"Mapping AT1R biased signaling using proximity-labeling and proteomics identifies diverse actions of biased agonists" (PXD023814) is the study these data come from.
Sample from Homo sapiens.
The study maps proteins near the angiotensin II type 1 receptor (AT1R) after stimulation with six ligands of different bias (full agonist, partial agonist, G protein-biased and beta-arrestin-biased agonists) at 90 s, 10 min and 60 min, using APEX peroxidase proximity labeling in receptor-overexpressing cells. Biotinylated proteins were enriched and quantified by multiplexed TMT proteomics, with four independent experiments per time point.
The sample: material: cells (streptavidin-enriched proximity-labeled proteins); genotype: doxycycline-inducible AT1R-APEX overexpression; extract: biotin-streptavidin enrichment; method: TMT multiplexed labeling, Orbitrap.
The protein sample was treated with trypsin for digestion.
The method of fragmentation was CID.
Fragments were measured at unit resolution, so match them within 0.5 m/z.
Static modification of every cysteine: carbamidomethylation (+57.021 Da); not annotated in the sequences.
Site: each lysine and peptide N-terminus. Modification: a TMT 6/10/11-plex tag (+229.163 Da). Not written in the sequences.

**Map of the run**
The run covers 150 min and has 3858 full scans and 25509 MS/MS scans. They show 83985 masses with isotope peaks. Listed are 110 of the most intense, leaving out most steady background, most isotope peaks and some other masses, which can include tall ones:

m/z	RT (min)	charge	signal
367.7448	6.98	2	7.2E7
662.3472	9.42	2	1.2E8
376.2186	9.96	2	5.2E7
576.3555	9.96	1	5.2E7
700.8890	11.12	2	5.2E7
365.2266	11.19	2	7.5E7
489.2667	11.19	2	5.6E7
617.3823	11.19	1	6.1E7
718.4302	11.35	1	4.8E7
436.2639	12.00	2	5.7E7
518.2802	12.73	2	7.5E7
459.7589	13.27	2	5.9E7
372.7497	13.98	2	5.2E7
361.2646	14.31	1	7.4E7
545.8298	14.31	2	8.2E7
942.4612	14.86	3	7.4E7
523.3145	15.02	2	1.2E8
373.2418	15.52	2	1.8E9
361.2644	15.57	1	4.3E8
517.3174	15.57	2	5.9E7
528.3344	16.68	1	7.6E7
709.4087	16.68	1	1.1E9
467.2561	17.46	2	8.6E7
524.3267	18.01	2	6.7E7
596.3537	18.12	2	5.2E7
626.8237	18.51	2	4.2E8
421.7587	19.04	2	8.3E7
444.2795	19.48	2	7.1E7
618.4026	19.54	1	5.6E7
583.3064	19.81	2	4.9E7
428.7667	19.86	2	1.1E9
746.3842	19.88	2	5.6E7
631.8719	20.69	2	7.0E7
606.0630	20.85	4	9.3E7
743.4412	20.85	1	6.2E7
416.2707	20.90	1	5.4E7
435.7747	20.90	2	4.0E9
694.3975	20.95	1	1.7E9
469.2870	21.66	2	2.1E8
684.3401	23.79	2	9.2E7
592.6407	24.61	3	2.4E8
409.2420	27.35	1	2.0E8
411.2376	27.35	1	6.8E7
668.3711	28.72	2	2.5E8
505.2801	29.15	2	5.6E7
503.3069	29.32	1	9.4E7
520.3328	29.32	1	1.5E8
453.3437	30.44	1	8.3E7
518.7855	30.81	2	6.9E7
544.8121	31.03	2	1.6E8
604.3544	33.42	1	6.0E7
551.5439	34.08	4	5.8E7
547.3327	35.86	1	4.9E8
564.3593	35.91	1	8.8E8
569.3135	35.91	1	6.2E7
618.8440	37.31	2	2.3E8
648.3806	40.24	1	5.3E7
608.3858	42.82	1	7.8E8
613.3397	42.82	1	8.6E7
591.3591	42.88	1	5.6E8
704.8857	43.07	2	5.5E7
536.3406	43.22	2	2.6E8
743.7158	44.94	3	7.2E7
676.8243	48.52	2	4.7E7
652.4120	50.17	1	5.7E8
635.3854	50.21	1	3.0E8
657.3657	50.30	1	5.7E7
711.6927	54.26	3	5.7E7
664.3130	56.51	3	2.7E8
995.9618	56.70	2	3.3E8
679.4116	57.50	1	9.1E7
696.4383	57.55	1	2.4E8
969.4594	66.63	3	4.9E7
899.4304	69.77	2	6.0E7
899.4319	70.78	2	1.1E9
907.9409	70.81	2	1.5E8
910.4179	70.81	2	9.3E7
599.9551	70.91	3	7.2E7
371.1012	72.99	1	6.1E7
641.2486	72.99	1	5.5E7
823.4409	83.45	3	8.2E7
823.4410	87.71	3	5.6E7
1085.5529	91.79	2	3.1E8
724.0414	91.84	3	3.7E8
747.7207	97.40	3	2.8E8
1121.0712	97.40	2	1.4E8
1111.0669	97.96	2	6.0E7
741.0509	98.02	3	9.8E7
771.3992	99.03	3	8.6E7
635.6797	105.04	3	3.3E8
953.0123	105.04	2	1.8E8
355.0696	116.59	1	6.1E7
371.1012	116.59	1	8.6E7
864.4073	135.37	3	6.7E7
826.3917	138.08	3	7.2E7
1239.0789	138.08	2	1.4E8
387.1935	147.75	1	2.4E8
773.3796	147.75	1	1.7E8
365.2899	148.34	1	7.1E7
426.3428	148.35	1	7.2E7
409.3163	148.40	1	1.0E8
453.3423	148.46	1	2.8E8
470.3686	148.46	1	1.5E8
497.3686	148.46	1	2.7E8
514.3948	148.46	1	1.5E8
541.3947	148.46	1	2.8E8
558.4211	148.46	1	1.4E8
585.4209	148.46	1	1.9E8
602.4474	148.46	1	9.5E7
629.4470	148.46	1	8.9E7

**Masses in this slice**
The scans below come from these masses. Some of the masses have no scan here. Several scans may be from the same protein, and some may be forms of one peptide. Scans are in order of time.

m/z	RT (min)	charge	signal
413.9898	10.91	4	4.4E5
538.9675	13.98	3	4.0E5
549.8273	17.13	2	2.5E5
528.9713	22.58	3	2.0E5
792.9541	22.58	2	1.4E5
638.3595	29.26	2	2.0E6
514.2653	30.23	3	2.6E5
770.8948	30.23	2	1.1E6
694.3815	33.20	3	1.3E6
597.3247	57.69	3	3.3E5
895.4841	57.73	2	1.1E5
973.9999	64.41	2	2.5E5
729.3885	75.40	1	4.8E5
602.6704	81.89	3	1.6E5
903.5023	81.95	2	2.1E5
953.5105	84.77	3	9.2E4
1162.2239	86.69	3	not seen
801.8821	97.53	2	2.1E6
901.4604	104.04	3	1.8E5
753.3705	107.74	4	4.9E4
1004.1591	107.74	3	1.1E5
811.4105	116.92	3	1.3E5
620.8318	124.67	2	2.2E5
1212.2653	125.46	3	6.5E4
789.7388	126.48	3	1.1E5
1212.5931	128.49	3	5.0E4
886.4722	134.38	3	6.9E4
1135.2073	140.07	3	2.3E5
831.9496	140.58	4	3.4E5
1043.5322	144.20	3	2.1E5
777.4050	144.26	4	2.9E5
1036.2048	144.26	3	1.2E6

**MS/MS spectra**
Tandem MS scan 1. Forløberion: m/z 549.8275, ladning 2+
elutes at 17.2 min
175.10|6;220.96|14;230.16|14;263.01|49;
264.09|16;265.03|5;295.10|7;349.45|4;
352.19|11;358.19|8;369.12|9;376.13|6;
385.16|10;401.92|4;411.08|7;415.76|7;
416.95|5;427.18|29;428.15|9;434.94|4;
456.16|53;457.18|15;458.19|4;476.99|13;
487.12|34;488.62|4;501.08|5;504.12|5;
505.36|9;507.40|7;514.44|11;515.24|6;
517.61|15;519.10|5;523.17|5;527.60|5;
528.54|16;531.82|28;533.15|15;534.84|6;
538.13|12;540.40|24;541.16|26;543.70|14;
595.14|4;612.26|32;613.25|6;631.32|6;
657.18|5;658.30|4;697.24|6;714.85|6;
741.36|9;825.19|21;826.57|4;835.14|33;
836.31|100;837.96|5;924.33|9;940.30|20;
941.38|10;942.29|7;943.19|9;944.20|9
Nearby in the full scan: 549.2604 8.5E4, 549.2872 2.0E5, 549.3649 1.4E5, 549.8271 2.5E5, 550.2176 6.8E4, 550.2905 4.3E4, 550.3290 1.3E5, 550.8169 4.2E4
ID: QEPLQVR
Match probability: 0.98
Source protein: Proton-coupled zinc antiporter SLC30A9, mitochondrial (SLC30A9, Q6PML9)
Explained peaks: {"b2": 487.12, "y5": 612.26, "b5": 825.19, "y3-NH3": 385.16, "y6": 741.36, "b6": 924.33, "b1": 358.19, "b4": 697.24, "y1": 175.10, "y5+i": 613.25}

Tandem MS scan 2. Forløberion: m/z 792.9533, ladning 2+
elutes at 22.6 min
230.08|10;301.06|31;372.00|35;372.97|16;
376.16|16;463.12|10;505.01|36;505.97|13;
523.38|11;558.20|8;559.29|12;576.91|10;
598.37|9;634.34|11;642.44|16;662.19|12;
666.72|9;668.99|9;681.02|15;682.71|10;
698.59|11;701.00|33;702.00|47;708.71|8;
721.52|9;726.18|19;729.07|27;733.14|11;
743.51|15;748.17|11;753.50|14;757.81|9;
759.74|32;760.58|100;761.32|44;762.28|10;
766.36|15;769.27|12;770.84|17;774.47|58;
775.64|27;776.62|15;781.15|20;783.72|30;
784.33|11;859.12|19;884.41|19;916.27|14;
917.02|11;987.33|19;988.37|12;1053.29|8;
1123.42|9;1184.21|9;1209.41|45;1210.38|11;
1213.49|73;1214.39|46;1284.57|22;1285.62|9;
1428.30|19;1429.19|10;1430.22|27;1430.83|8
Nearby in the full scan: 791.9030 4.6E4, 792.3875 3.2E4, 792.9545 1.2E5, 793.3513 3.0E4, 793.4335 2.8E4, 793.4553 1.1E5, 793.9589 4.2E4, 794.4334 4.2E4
ID: AAPEAGASPVEK
Match probability: 0.99
Source protein: Myristoylated alanine-rich C-kinase substrate (MARCKS, P29966)
Explained peaks: {"y10": 1213.49, "y10+i": 1214.39, "b11": 1209.41, "y2": 505.01, "b2": 372.00, "b1": 301.06, "parent-H2O²⁺": 783.72, "y11": 1284.57, "b8": 884.41, "b6": 726.18, "y8": 987.33, "y1": 376.16, "y7": 916.27, "y2+i": 505.97, "y8+i": 988.37, "a7": 769.27, "b11+i": 1210.38, "y11+i": 1285.62}

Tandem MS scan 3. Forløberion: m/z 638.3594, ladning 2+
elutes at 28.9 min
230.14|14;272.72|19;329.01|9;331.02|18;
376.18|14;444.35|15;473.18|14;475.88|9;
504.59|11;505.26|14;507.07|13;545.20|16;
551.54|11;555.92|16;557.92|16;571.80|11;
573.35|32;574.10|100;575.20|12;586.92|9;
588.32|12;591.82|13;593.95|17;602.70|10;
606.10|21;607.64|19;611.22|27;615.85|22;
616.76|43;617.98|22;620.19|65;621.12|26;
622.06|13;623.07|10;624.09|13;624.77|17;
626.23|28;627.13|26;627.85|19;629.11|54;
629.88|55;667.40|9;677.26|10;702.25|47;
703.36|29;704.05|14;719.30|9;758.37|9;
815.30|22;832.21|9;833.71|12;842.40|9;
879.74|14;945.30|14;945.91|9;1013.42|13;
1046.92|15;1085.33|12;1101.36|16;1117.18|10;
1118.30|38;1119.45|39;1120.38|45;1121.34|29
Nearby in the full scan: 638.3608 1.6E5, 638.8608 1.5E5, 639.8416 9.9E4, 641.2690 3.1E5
ID: TLEELQSAR
Match probability: 0.99
Source protein: Dynamin-binding protein (DNMBP, Q6XZF7)
Explained peaks: {"y5": 574.10, "parent-H2O²⁺": 629.11, "b4": 702.25, "b3": 573.35, "b5": 815.30, "b1": 331.02, "a3": 545.20, "b8": 1101.36, "b2": 444.35, "y8": 945.30, "y8²⁺": 473.18, "b7-NH3": 1013.42, "y5+i": 575.20, "y7": 832.21}

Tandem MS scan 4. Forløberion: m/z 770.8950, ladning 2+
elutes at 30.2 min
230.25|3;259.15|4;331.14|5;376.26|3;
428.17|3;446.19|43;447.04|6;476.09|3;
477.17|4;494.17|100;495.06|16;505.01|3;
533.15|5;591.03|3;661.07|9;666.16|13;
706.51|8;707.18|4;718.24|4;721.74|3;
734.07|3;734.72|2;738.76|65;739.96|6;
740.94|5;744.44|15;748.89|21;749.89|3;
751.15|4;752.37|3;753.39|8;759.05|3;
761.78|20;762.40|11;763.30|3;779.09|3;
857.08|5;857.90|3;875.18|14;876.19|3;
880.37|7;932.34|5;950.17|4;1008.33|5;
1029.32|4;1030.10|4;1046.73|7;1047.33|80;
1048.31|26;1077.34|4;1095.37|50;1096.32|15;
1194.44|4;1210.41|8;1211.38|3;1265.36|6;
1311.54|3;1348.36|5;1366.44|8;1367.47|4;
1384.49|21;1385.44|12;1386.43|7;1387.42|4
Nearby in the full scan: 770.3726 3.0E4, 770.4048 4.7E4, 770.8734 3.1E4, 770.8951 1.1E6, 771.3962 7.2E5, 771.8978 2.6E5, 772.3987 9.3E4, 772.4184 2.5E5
ID: TDSQTIGDFATR
Match probability: 0.99
Source protein: Isoform 2 of GRB2-associated-binding protein 1 (GAB1, Q13480-2)
Explained peaks: {"y4": 494.17, "b8": 1047.33, "y10": 1095.37, "b2": 446.19, "b8+i": 1048.31, "parent-H2O²⁺": 761.78, "y4+i": 495.06, "y10+i": 1096.32, "b5-H2O": 744.44, "b6": 875.18, "y6": 666.16, "b4": 661.07, "y11": 1210.41, "b11": 1366.44, "y8": 880.37, "b10": 1265.36, "b2+i": 447.04, "b11-H2O": 1348.36, "y9": 1008.33, "b7": 932.34, "b3": 533.15, "b1": 331.14, "b9": 1194.44, "b11+i": 1367.47, "b8-H2O": 1029.32, "y4-NH3": 477.17, "y10-H2O": 1077.34, "b2-H2O": 428.17, "y4-H2O": 476.09, "y11+i": 1211.38, "b6+i": 876.19}

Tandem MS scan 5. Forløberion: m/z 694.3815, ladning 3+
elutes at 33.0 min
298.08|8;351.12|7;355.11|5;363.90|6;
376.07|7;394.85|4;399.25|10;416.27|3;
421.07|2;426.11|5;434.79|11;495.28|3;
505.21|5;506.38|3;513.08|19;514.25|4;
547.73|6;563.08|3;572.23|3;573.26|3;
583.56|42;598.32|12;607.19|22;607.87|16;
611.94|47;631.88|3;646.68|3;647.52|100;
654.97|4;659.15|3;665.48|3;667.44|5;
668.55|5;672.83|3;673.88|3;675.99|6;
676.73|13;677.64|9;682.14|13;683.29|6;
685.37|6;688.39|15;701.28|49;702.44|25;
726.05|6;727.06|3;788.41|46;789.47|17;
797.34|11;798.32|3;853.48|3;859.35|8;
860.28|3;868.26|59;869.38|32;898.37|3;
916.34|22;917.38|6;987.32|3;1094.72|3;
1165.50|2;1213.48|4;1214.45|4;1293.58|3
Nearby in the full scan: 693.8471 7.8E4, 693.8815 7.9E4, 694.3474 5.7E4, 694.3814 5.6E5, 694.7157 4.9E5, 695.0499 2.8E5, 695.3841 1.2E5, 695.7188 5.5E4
Relative to scan 2, this peptide measures about 496.23 Da heavier. The peaks in common include that scan's y1, y2, y7, y8 and y10. Shifted by that mass: that scan's b1 to 797.34 (b7 here), b2 to 868.26 (b8 here).
ID: GEPAAAAAPEAGASPVEK
Match probability: 0.99
Source protein: Myristoylated alanine-rich C-kinase substrate (MARCKS, P29966)
Explained peaks: {"b13²⁺": 647.52, "b8": 868.26, "y4": 701.28, "b12²⁺": 611.94, "y5": 788.41, "b11²⁺": 583.56, "b8+i": 869.38, "y4+i": 702.44, "y7": 916.34, "y10²⁺": 607.19, "b3": 513.08, "y5+i": 789.47, "parent-H2O³⁺": 688.39, "b14-H2O²⁺ or b14-NH3²⁺": 682.14, "y10-H2O²⁺": 598.32, "b7": 797.34, "b8²⁺": 434.79, "b7²⁺": 399.25, "y6": 859.35, "y4²⁺": 351.12, "y1": 376.07, "y7+i": 917.38, "b10²⁺": 547.73, "y2": 505.21, "y10": 1213.48, "y10+i": 1214.45, "b3+i": 514.25, "b13": 1293.58, "b7+i": 798.32, "y6+i": 860.28, "b2": 416.27, "b17²⁺": 853.48, "y8": 987.32, "b11": 1165.50}

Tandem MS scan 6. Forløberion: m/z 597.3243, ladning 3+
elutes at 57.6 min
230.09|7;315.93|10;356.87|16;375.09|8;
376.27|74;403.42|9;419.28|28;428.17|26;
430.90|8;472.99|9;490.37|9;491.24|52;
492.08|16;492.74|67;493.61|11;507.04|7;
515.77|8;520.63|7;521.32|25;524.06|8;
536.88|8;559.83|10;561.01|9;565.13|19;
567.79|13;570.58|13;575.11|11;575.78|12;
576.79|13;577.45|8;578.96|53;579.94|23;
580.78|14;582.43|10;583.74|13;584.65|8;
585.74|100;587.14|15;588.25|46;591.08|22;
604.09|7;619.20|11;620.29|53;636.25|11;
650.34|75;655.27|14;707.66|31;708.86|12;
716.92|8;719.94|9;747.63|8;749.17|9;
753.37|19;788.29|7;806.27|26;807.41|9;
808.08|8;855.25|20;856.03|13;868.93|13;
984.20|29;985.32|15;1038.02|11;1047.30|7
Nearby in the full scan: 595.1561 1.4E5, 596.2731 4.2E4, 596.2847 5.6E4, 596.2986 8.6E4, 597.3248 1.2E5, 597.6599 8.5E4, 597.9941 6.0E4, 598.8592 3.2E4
ID: GPSLASLEGEEDK
Match probability: 0.99
Source protein: A-kinase anchor protein 1, mitochondrial (AKAP1, Q92667)
Explained peaks: {"b10²⁺": 585.74, "b11²⁺": 650.34, "y1": 376.27, "b8²⁺": 492.74, "y3": 620.29, "y2": 491.24, "b12²⁺": 707.66, "b7-H2O²⁺": 419.28, "y5": 806.27, "b7²⁺": 428.17, "b9²⁺": 521.32, "y2+i": 492.08, "b5": 655.27, "b10-H2O²⁺": 576.79, "y5+i": 807.41, "y4": 749.17, "y4²⁺": 375.09, "y7-H2O²⁺": 515.77, "y5-H2O": 788.29}

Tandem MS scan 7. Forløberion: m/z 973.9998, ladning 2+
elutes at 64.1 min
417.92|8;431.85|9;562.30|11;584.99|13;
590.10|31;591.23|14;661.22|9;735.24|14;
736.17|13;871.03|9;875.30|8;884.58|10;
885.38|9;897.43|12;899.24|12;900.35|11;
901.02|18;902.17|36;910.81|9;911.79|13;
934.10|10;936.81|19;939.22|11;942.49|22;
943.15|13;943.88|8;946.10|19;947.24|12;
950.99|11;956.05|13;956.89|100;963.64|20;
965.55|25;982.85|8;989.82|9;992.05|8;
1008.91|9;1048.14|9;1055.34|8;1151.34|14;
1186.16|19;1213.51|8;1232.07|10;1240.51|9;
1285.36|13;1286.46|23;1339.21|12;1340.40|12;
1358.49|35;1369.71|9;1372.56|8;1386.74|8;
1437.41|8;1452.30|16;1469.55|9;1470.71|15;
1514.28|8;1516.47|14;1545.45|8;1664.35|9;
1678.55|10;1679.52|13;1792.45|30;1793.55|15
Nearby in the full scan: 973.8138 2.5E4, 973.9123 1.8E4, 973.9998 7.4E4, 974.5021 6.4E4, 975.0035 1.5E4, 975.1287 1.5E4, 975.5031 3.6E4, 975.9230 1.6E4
ID: TTGTPPDSSLVTYELH
Match probability: 0.55
Source protein: Dynactin subunit 2 (DCTN2, Q13561), if the peptide is right
Explained peaks: {"b4": 590.10, "b4+i": 591.23, "b7": 899.24, "a4": 562.30, "b12": 1386.74}

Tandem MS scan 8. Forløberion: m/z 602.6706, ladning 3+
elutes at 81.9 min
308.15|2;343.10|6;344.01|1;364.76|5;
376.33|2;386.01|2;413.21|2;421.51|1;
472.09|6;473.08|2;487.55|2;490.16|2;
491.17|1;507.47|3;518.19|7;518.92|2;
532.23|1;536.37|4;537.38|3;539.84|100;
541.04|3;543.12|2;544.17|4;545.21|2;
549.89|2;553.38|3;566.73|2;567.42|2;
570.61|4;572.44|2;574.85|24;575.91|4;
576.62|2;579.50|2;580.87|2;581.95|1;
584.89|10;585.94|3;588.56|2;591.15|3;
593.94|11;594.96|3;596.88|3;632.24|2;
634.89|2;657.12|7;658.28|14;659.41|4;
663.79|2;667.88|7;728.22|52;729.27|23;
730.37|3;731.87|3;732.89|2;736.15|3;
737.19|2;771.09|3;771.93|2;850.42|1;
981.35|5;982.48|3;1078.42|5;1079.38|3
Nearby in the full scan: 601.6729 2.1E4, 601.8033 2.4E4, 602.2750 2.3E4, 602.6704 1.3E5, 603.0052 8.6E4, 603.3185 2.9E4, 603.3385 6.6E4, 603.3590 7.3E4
ID: NEALAPPLLDAEPAR
Match probability: 0.99
Source protein: Alpha-1,6-mannosyl-glycoprotein 2-beta-N-acetylglucosaminyltransferase (MGAT2, Q10469)
Explained peaks: {"y10²⁺": 539.84, "b5": 728.22, "b9²⁺": 574.85, "b5+i": 729.27, "y6 or y13-H2O²⁺": 658.28, "b8²⁺": 518.19, "y3": 343.10, "y4": 472.09, "y10": 1078.42, "y9": 981.35, "b3": 544.17, "y9+i": 982.48, "y14²⁺": 731.87, "y10+i": 1079.38, "y5": 543.12}

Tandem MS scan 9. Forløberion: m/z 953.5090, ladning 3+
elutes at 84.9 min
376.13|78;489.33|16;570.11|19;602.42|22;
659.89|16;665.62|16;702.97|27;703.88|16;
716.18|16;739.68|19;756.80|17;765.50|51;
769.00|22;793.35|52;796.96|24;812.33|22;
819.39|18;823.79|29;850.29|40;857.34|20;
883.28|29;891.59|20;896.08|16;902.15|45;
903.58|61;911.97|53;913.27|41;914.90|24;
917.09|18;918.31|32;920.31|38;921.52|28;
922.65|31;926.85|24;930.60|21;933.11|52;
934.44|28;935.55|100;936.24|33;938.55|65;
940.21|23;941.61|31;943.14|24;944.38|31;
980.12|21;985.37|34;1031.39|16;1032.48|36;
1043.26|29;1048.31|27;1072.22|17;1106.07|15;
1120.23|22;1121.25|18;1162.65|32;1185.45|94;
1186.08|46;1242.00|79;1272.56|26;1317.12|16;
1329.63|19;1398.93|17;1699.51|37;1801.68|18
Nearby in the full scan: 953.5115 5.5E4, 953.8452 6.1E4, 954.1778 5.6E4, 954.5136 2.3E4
ID: VAGIQEGTSAEQEGLQEGDQILK
Match probability: 0.90
Source protein: Tight junction protein 2 (TJP2, Q9UDY2)
Explained peaks: {"b21²⁺": 1185.45, "b22²⁺": 1242.00, "y1": 376.13, "b13²⁺": 765.50, "y6": 902.15, "b15²⁺": 850.29, "b15": 1699.51, "b8": 985.37, "y9": 1272.56, "b16²⁺": 914.90, "y3": 602.42, "b4": 570.11, "y10": 1329.63, "y2": 489.33, "y7": 1031.39}

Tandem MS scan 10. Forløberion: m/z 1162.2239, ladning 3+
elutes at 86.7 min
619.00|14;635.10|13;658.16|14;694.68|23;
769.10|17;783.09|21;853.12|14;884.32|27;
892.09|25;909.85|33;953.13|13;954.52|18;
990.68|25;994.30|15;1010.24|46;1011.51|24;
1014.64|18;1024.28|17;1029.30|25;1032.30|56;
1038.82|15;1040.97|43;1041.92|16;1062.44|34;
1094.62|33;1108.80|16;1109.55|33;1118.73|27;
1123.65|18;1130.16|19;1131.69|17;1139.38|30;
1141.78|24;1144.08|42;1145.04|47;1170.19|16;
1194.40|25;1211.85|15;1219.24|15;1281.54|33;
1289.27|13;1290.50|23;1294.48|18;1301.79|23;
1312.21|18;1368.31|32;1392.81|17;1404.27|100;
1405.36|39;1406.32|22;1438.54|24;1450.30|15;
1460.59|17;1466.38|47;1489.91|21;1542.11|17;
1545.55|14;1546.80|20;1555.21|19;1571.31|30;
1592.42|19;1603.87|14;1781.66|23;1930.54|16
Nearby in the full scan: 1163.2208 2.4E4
ID: SVPPHEADNLDPSDDSLGQSFYDYTEK
Match probability: 0.99
Source protein: Sorting nexin-27 (SNX27, Q96L92)
Explained peaks: {"y10": 1466.38, "b17²⁺": 1010.24, "y16²⁺": 1040.97, "b8": 1062.44, "y8": 1281.54, "b15²⁺": 909.85, "y5": 884.32, "y6-H2O or b18-H2O²⁺": 1029.30, "y7": 1194.40, "y23²⁺": 1438.54, "y13": 1781.66, "b26²⁺": 1555.21, "y4": 769.10, "b21²⁺": 1219.24, "y19²⁺": 1211.85, "b18²⁺": 1038.82, "b16²⁺ or y23-H2O³⁺": 953.13}

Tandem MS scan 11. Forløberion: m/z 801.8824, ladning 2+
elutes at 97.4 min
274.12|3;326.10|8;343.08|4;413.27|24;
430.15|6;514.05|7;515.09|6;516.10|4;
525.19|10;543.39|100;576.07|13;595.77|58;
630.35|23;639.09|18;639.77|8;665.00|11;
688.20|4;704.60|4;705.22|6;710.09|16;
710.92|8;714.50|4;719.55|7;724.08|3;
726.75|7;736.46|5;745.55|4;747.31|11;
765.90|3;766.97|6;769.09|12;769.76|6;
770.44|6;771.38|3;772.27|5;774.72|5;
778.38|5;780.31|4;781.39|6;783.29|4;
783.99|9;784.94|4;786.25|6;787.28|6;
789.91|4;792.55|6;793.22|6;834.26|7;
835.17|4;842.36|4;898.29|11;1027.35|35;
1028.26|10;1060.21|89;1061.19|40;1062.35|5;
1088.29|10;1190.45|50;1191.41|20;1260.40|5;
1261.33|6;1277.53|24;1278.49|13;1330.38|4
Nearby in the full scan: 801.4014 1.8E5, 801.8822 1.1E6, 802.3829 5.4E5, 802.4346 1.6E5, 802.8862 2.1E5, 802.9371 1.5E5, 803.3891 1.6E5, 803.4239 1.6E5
ID: ISIPEEEYSCF
Match probability: 0.99
Source protein: Isoform 1 of Natural resistance-associated macrophage protein 2 (SLC11A2, P49281-2) (or a close relative)
Explained peaks: {"b3": 543.39, "y8": 1060.21, "b8": 1190.45, "y8+i": 1061.19, "b7": 1027.35, "b9": 1277.53, "b8+i": 1191.41, "y4": 576.07, "b9+i": 1278.49, "b5": 769.09, "b6": 898.29, "b7+i": 1028.26, "b3-H2O": 525.19, "y2": 326.10, "y6": 834.26, "b2": 430.15, "y5": 705.22, "y10": 1260.40, "b1": 343.08, "y6+i": 835.17}

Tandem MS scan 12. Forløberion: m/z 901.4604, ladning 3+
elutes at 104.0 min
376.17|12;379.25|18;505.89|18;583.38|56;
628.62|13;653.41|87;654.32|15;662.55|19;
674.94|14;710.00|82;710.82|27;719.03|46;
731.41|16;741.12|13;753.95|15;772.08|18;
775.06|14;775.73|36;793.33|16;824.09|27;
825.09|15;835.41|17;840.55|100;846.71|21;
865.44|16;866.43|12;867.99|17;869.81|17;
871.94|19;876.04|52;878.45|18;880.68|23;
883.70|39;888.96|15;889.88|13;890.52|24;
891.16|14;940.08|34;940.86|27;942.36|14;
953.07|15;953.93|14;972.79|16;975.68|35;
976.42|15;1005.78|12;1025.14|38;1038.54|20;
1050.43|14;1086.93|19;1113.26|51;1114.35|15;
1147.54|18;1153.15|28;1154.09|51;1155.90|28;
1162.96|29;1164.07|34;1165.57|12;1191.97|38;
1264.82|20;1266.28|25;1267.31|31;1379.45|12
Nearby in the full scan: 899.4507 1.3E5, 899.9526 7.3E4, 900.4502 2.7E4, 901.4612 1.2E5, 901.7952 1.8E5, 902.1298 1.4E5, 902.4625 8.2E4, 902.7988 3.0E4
ID: AVVELHTADGTLIEAEACDVGFR
Match probability: 0.99
Source protein: Beta-galactosidase (lacZ, P00722, Escherichia coli)
Explained peaks: {"b11-H2O²⁺": 653.41, "b9²⁺": 583.38, "b19²⁺": 1113.26, "b12²⁺": 719.03, "b13²⁺": 775.73, "b17²⁺": 975.68, "b16²⁺": 940.08, "y10": 1153.15, "y7": 824.09, "y11": 1266.28, "b22²⁺": 1264.82, "b11²⁺": 662.55, "b6": 878.45, "y8": 953.07, "y7+i": 825.09, "b8": 1050.43, "b5 or y13²⁺": 741.12, "b9": 1165.57, "y12": 1379.45}

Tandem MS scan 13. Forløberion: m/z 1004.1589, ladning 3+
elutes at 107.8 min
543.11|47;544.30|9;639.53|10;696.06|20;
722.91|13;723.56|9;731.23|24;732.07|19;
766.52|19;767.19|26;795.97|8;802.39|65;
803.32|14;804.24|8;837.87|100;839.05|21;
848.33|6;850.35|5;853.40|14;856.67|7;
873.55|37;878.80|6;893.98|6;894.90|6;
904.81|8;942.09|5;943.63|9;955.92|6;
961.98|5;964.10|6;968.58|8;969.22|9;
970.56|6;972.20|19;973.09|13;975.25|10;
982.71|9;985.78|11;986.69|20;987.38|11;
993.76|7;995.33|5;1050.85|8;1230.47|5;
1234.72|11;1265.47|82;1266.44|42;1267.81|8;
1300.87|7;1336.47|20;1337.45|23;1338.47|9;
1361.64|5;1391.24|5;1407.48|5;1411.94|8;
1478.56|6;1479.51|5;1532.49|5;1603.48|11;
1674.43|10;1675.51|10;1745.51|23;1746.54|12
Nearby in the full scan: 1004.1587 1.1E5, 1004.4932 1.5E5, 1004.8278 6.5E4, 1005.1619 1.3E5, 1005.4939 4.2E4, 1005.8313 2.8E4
ID: AASGEDSTEEALAAAAAPWEGGPVPGVDR
Match probability: 0.90
Source protein: WASH complex subunit 2A (WASHC2A, Q641Q2)
Explained peaks: {"b16²⁺": 837.87, "y12": 1265.47, "b15²⁺": 802.39, "y5": 543.11, "y12+i": 1266.44, "b17²⁺": 873.55, "b17": 1745.51, "y13": 1336.47, "y16-H2O²⁺ or b14²⁺": 766.52, "y9": 853.40, "b17+i": 1746.54, "b15": 1603.48, "b24²⁺": 1234.72, "y5+i": 544.30, "y19-H2O²⁺": 893.98, "y15": 1478.56, "y14": 1407.48, "b14": 1532.49, "y15+i": 1479.51}

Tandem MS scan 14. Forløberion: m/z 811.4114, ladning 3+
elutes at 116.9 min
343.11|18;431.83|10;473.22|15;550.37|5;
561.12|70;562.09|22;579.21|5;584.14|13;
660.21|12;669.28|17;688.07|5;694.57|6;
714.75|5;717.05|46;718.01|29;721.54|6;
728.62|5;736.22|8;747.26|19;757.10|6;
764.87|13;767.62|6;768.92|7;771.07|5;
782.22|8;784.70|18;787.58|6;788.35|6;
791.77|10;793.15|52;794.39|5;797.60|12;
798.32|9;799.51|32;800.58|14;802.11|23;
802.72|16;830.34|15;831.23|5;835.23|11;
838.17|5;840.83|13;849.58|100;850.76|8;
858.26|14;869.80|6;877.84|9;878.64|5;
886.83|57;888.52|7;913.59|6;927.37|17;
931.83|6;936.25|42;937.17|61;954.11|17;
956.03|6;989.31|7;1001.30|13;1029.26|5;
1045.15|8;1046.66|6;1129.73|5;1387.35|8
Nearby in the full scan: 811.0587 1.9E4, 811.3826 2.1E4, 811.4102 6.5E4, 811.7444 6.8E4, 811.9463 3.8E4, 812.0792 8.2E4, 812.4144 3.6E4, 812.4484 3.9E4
ID: IPETSLDCLENTLGVEEQR
Match probability: 0.99
Source protein: Dynamin-binding protein (DNMBP, Q6XZF7)
Explained peaks: {"b13-H2O²⁺": 849.58, "y4": 561.12, "b14²⁺": 886.83, "b12-H2O²⁺": 793.15, "y6": 717.05, "b15²⁺": 936.25, "b12²⁺": 802.11, "y4+i": 562.09, "b1": 343.11, "b15-H2O²⁺": 927.37, "y7": 830.34, "b13²⁺": 858.26, "b16²⁺": 1001.30, "y5": 660.21, "b14-H2O²⁺": 877.84, "b10": 1387.35, "y18²⁺ or y9": 1045.15, "y13²⁺": 782.22, "b10²⁺": 694.57, "y7+i": 831.23, "y14²⁺": 838.17, "b18²⁺": 1129.73}

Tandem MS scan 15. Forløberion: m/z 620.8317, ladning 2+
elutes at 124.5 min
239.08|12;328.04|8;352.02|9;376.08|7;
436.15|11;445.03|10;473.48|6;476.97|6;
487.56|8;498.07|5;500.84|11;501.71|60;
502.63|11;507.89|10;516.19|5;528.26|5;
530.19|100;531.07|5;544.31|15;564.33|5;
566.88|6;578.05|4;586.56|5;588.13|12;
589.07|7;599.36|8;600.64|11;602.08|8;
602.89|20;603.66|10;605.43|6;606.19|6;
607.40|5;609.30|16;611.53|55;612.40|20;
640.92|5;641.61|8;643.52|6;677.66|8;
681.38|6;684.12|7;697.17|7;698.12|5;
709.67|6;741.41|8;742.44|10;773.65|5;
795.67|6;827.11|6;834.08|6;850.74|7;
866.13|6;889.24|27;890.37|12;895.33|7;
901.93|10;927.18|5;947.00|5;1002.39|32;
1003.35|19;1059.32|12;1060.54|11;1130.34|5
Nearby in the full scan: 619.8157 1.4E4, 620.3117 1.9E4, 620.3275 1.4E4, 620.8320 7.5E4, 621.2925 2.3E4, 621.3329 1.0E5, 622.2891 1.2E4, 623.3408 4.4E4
ID: GWAPTFLGY
Match probability: 0.99
Source protein: Solute carrier family 25 member 3 (SLC25A3, Q00325)
Explained peaks: {"parent-H2O²⁺": 611.53, "b7": 1002.39, "b6": 889.24, "b7+i": 1003.35, "b3": 544.31, "b8": 1059.32, "y2": 239.08, "b6+i": 890.37, "b5": 742.44, "a2": 445.03, "y3": 352.02, "y6": 697.17, "a3": 516.19}

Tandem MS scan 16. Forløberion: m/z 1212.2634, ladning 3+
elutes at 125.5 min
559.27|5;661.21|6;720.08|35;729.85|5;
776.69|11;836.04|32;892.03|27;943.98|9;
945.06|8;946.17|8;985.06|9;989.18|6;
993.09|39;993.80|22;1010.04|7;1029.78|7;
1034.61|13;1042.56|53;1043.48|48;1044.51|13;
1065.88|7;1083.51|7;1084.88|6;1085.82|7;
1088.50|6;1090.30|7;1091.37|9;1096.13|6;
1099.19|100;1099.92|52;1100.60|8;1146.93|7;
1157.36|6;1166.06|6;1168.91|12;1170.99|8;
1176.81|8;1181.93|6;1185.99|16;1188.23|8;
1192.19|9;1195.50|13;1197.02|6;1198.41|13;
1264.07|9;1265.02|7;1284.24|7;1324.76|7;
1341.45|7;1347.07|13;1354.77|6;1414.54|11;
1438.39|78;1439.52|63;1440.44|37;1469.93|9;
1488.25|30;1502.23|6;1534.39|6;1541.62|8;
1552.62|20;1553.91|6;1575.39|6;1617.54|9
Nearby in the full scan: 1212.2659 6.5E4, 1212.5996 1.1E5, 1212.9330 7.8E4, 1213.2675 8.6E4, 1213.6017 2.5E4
ID: DNPHFENGETSIVISDVLPGGPADGLLQENDR
Match probability: 0.90
Source protein: Tight junction protein 2 (TJP2, Q9UDY2)
Explained peaks: {"b18²⁺": 1099.19, "y14": 1438.39, "y14+i": 1439.52, "b17²⁺": 1042.56, "b16²⁺": 993.09, "y14²⁺": 720.08, "b27²⁺": 1488.25, "b14²⁺": 892.03, "b12-H2O": 1552.62, "b21-H2O²⁺": 1195.50, "y15²⁺": 776.69, "y13": 1341.45, "b7": 1083.51, "y5": 661.21}

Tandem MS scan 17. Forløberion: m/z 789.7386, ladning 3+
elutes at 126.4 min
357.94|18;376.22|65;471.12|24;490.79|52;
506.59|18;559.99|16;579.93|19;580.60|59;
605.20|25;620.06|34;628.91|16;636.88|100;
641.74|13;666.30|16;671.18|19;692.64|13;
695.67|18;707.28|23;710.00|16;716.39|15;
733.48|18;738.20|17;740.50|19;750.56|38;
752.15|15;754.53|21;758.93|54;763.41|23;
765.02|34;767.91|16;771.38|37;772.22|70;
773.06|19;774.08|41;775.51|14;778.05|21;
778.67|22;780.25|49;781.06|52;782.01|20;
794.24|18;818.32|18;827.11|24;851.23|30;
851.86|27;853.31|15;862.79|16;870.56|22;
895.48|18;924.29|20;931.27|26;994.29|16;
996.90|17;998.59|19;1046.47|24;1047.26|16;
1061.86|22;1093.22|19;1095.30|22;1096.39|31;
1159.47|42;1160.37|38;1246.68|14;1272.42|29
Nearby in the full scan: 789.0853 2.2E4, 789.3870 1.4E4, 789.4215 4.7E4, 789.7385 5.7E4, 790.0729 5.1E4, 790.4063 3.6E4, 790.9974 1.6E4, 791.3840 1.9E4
ID: TISSEALDILDEACEDK
Match probability: 0.99
Source protein: Rapamycin-insensitive companion of mTOR (RICTOR, Q6R327)
Explained peaks: {"b10²⁺": 636.88, "y1": 376.22, "b9²⁺": 580.60, "b12²⁺": 758.93, "y4": 780.25, "b9": 1159.47, "b9+i": 1160.37, "y3": 620.06, "y5": 851.23, "b10": 1272.42, "b7": 931.27, "b8": 1046.47, "y7": 1095.30, "b6": 818.32, "b13²⁺": 794.24, "y11²⁺": 775.51}

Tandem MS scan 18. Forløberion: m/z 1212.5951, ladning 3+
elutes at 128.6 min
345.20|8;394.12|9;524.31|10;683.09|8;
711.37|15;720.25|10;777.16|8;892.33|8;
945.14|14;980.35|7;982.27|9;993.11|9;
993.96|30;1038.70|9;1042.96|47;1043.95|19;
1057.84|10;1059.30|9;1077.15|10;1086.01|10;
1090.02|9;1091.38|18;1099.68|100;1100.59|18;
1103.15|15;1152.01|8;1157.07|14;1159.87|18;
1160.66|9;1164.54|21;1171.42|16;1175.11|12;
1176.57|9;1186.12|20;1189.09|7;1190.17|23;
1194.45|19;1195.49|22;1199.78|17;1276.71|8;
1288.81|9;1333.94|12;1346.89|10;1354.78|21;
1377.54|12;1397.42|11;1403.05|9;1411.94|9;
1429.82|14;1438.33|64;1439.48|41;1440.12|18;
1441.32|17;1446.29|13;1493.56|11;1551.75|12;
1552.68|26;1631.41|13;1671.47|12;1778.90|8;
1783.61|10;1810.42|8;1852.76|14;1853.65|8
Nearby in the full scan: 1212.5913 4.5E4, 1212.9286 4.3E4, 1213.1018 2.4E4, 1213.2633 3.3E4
Relative to scan 16, this peptide measures about 1.00 Da heavier. Shared peaks include that scan's b14²⁺, b17²⁺, b18²⁺ and y14.
ID: DNPHFEN(+0.98)GETSIVISDVLPGGPADGLLQENDR
Match probability: 0.70
Could also be: DN(+0.98)PHFENGETSIVISDVLPGGPADGLLQENDR (prob. 0.15)
Same sequence; the site is what is uncertain.
Source protein: Tight junction protein 2 (TJP2, Q9UDY2)
Explained peaks (best match): {"b18²⁺": 1099.68, "y14": 1438.33, "b17²⁺": 1042.96, "y14+i": 1439.48, "b16²⁺": 993.96, "b28²⁺": 1552.68, "y18 or b15-H2O": 1852.76, "y15": 1551.75, "b24²⁺": 1346.89, "y21²⁺": 1090.02, "b20²⁺": 1176.57, "y9": 1059.30, "y25²⁺": 1276.71, "b14²⁺": 892.33, "b1": 345.20}

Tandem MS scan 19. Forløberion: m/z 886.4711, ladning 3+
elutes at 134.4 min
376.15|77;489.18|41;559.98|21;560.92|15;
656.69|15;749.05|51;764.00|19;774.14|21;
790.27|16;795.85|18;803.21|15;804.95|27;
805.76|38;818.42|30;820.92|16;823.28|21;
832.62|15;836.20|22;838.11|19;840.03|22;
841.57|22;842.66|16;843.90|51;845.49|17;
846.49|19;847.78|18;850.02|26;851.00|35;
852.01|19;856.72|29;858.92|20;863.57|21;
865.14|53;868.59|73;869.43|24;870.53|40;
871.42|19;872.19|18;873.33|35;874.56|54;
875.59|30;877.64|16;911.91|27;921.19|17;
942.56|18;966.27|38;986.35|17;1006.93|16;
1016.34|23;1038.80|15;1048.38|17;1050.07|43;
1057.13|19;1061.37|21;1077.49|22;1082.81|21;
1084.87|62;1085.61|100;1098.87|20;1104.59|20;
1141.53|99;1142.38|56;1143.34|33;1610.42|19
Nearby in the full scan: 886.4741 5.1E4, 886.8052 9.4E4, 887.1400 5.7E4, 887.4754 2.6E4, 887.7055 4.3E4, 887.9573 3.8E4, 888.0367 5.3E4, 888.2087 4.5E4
ID: EFQSEEYLQIITEEEALK
Match probability: 0.90
Source protein: DNA topoisomerase 2-binding protein 1 (TOPBP1, Q92547)
Explained peaks: {"b17²⁺": 1141.53, "y1": 376.15, "b16²⁺": 1084.87, "b10²⁺": 749.05, "y2": 489.18, "b11²⁺": 805.76, "y5": 818.42, "y12²⁺": 840.03, "y7": 1048.38}

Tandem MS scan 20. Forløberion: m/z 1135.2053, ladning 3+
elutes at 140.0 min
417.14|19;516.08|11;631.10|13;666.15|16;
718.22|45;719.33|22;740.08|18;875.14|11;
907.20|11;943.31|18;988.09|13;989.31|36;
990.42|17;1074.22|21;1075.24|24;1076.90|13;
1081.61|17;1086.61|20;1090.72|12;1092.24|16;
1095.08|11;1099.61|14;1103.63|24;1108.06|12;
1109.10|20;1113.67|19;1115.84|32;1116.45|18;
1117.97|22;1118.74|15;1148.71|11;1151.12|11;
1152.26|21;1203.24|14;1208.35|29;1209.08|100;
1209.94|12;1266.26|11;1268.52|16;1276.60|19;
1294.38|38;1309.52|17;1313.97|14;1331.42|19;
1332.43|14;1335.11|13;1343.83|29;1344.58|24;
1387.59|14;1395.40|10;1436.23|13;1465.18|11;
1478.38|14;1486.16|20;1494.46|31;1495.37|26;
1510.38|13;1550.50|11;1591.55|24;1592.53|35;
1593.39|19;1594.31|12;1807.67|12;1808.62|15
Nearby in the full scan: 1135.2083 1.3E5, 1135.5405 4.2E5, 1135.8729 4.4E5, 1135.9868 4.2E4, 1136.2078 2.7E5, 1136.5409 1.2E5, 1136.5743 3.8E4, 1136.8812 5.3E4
ID: VIGESDIMQEFLSESDENYNGVSDVELR
Match probability: 0.90
Source protein: Sorting nexin-27 (SNX27, Q96L92)
Explained peaks: {"y6": 718.22, "b21²⁺": 1294.38, "b25²⁺": 1494.46, "b22²⁺": 1343.83, "b19²⁺": 1208.35, "b12": 1591.55, "y6+i": 719.33, "b18-H2O²⁺": 1117.97, "b8": 1074.22, "b10": 1331.42, "y3": 417.14, "b7": 943.31, "b14+i": 1808.62, "b10+i": 1332.43, "b11": 1478.38, "y5": 631.10, "b14": 1807.67, "y10": 1151.12, "y4": 516.08, "y16²⁺": 907.20}

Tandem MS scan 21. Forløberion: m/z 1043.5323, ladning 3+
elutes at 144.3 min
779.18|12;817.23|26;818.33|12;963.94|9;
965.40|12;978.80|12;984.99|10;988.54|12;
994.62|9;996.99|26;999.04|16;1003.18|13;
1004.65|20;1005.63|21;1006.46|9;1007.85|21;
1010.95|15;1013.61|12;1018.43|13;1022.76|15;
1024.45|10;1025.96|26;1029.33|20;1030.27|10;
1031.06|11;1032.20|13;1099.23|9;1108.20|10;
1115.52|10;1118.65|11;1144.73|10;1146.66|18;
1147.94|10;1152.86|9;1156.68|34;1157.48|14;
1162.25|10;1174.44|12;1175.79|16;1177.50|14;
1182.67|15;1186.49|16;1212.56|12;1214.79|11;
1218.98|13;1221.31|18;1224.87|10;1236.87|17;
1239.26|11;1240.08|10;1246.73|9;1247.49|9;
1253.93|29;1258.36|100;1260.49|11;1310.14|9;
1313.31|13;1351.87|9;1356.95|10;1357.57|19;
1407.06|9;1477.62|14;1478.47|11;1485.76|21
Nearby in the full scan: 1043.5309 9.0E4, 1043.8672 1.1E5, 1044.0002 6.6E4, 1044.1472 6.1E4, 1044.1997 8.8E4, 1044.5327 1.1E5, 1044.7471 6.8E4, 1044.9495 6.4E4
ID: SVTTSASGSENLTLIQQEVDALEELSR and a sodium ion in place of a proton (+21.982 Da), position not fixed by the fragments
Match probability: 0.40
Source protein: Golgi pH regulator A (GPR89A, B7ZAQ6), if the peptide is right
Explained peaks: {"b20²⁺": 1156.68, "y25²⁺": 1357.57, "y10": 1182.67, "y21²⁺": 1177.50, "b23²⁺": 1313.31, "y9-H2O": 1013.61, "b10-H2O": 1118.65, "y26²⁺": 1407.06, "b19²⁺": 1099.23}

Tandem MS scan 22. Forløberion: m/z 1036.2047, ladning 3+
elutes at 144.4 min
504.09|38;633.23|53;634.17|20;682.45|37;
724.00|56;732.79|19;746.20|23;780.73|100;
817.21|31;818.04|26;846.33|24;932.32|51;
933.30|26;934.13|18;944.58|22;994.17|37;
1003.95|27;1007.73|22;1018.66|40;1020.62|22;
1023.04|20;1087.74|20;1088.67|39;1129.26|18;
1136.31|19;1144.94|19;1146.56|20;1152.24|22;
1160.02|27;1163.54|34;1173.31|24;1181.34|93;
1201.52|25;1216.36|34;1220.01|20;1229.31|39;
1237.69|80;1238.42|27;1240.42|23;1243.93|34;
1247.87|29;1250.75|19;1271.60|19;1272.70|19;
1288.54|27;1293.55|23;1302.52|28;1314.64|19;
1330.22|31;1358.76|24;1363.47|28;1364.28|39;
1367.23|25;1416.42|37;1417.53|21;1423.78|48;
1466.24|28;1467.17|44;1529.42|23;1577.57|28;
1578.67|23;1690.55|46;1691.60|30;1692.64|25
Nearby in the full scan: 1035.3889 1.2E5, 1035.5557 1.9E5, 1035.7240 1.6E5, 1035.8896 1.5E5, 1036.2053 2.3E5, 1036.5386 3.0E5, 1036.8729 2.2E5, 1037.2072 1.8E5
ID: SVTTSASGSENLTLIQQEVDALEELSR
Match probability: 0.99
Source protein: Golgi pH regulator A (GPR89A, B7ZAQ6)
Explained peaks: {"b21²⁺": 1181.34, "b22²⁺": 1237.69, "y5": 633.23, "y8": 932.32, "b26²⁺": 1467.17, "y4": 504.09, "y12": 1416.42, "y7": 817.21, "b12": 1363.47, "b23²⁺": 1302.52, "b14": 1577.57, "y11": 1288.54, "y8+i": 933.30, "y22²⁺": 1201.52, "y6": 746.20, "b14+i": 1578.67, "y12+i": 1417.53, "b19²⁺": 1087.74, "y5+i": 634.17, "b13²⁺": 732.79, "b10": 1136.31}

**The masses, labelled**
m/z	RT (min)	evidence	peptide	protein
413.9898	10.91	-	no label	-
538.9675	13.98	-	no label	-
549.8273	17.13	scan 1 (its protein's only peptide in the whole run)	QEPLQVR	SLC30A9 (rests on one peptide)
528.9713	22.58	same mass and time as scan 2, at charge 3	AAPEAGASPVEK	MARCKS
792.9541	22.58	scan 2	AAPEAGASPVEK	MARCKS
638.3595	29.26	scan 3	TLEELQSAR	DNMBP
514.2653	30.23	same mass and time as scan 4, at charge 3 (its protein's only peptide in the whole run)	TDSQTIGDFATR	GAB1 (rests on one peptide)
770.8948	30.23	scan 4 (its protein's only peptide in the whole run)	TDSQTIGDFATR	GAB1 (rests on one peptide)
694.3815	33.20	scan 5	GEPAAAAAPEAGASPVEK	MARCKS
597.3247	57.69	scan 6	GPSLASLEGEEDK	AKAP1
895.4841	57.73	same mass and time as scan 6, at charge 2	GPSLASLEGEEDK	AKAP1
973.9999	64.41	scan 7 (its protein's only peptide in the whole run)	TTGTPPDSSLVTYELH (uncertain)	DCTN2, if the peptide is right (rests on one peptide)
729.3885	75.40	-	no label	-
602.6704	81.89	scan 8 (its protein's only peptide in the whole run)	NEALAPPLLDAEPAR	MGAT2 (rests on one peptide)
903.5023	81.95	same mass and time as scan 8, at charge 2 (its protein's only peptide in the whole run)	NEALAPPLLDAEPAR	MGAT2 (rests on one peptide)
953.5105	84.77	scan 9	VAGIQEGTSAEQEGLQEGDQILK	TJP2
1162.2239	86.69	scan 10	SVPPHEADNLDPSDDSLGQSFYDYTEK	SNX27
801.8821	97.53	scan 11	ISIPEEEYSCF	SLC11A2 (or a close relative)
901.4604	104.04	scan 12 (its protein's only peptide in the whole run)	AVVELHTADGTLIEAEACDVGFR	lacZ (rests on one peptide)
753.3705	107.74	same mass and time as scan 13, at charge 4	AASGEDSTEEALAAAAAPWEGGPVPGVDR	WASHC2A
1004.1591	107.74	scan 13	AASGEDSTEEALAAAAAPWEGGPVPGVDR	WASHC2A
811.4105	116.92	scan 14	IPETSLDCLENTLGVEEQR	DNMBP
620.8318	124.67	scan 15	GWAPTFLGY	SLC25A3
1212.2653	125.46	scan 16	DNPHFENGETSIVISDVLPGGPADGLLQENDR	TJP2
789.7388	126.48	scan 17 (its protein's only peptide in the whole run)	TISSEALDILDEACEDK	RICTOR (rests on one peptide)
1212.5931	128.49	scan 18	DNPHFEN(+0.98)GETSIVISDVLPGGPADGLLQENDR (site uncertain)	TJP2
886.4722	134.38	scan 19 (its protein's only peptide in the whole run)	EFQSEEYLQIITEEEALK	TOPBP1 (rests on one peptide)
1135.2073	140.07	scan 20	VIGESDIMQEFLSESDENYNGVSDVELR	SNX27
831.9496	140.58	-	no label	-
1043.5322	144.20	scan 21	SVTTSASGSENLTLIQQEVDALEELSR with a sodium ion in place of a proton (+21.982 Da) (unlocalised) (only a guess)	GPR89A, if the peptide is right
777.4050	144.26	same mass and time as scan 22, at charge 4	SVTTSASGSENLTLIQQEVDALEELSR	GPR89A
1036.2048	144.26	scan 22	SVTTSASGSENLTLIQQEVDALEELSR	GPR89A

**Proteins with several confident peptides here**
- Scans 2 and 5: 2 peptides of Myristoylated alanine-rich C-kinase substrate (MARCKS, P29966). These scans cover residues 88-105 of its 332 residues.
- Scans 3 and 14: 2 peptides of Dynamin-binding protein (DNMBP, Q6XZF7). These scans cover residues 320-338 and 1146-1154 of its 1577 residues.
- Scans 9, 16 and 18: 2 peptides of Tight junction protein 2 (TJP2, Q9UDY2). These scans cover residues 53-84 and 535-557 of its 1190 residues.
- Scans 10 and 20: 2 peptides of Sorting nexin-27 (SNX27, Q96L92). These scans cover residues 134-160 and 251-278 of its 541 residues.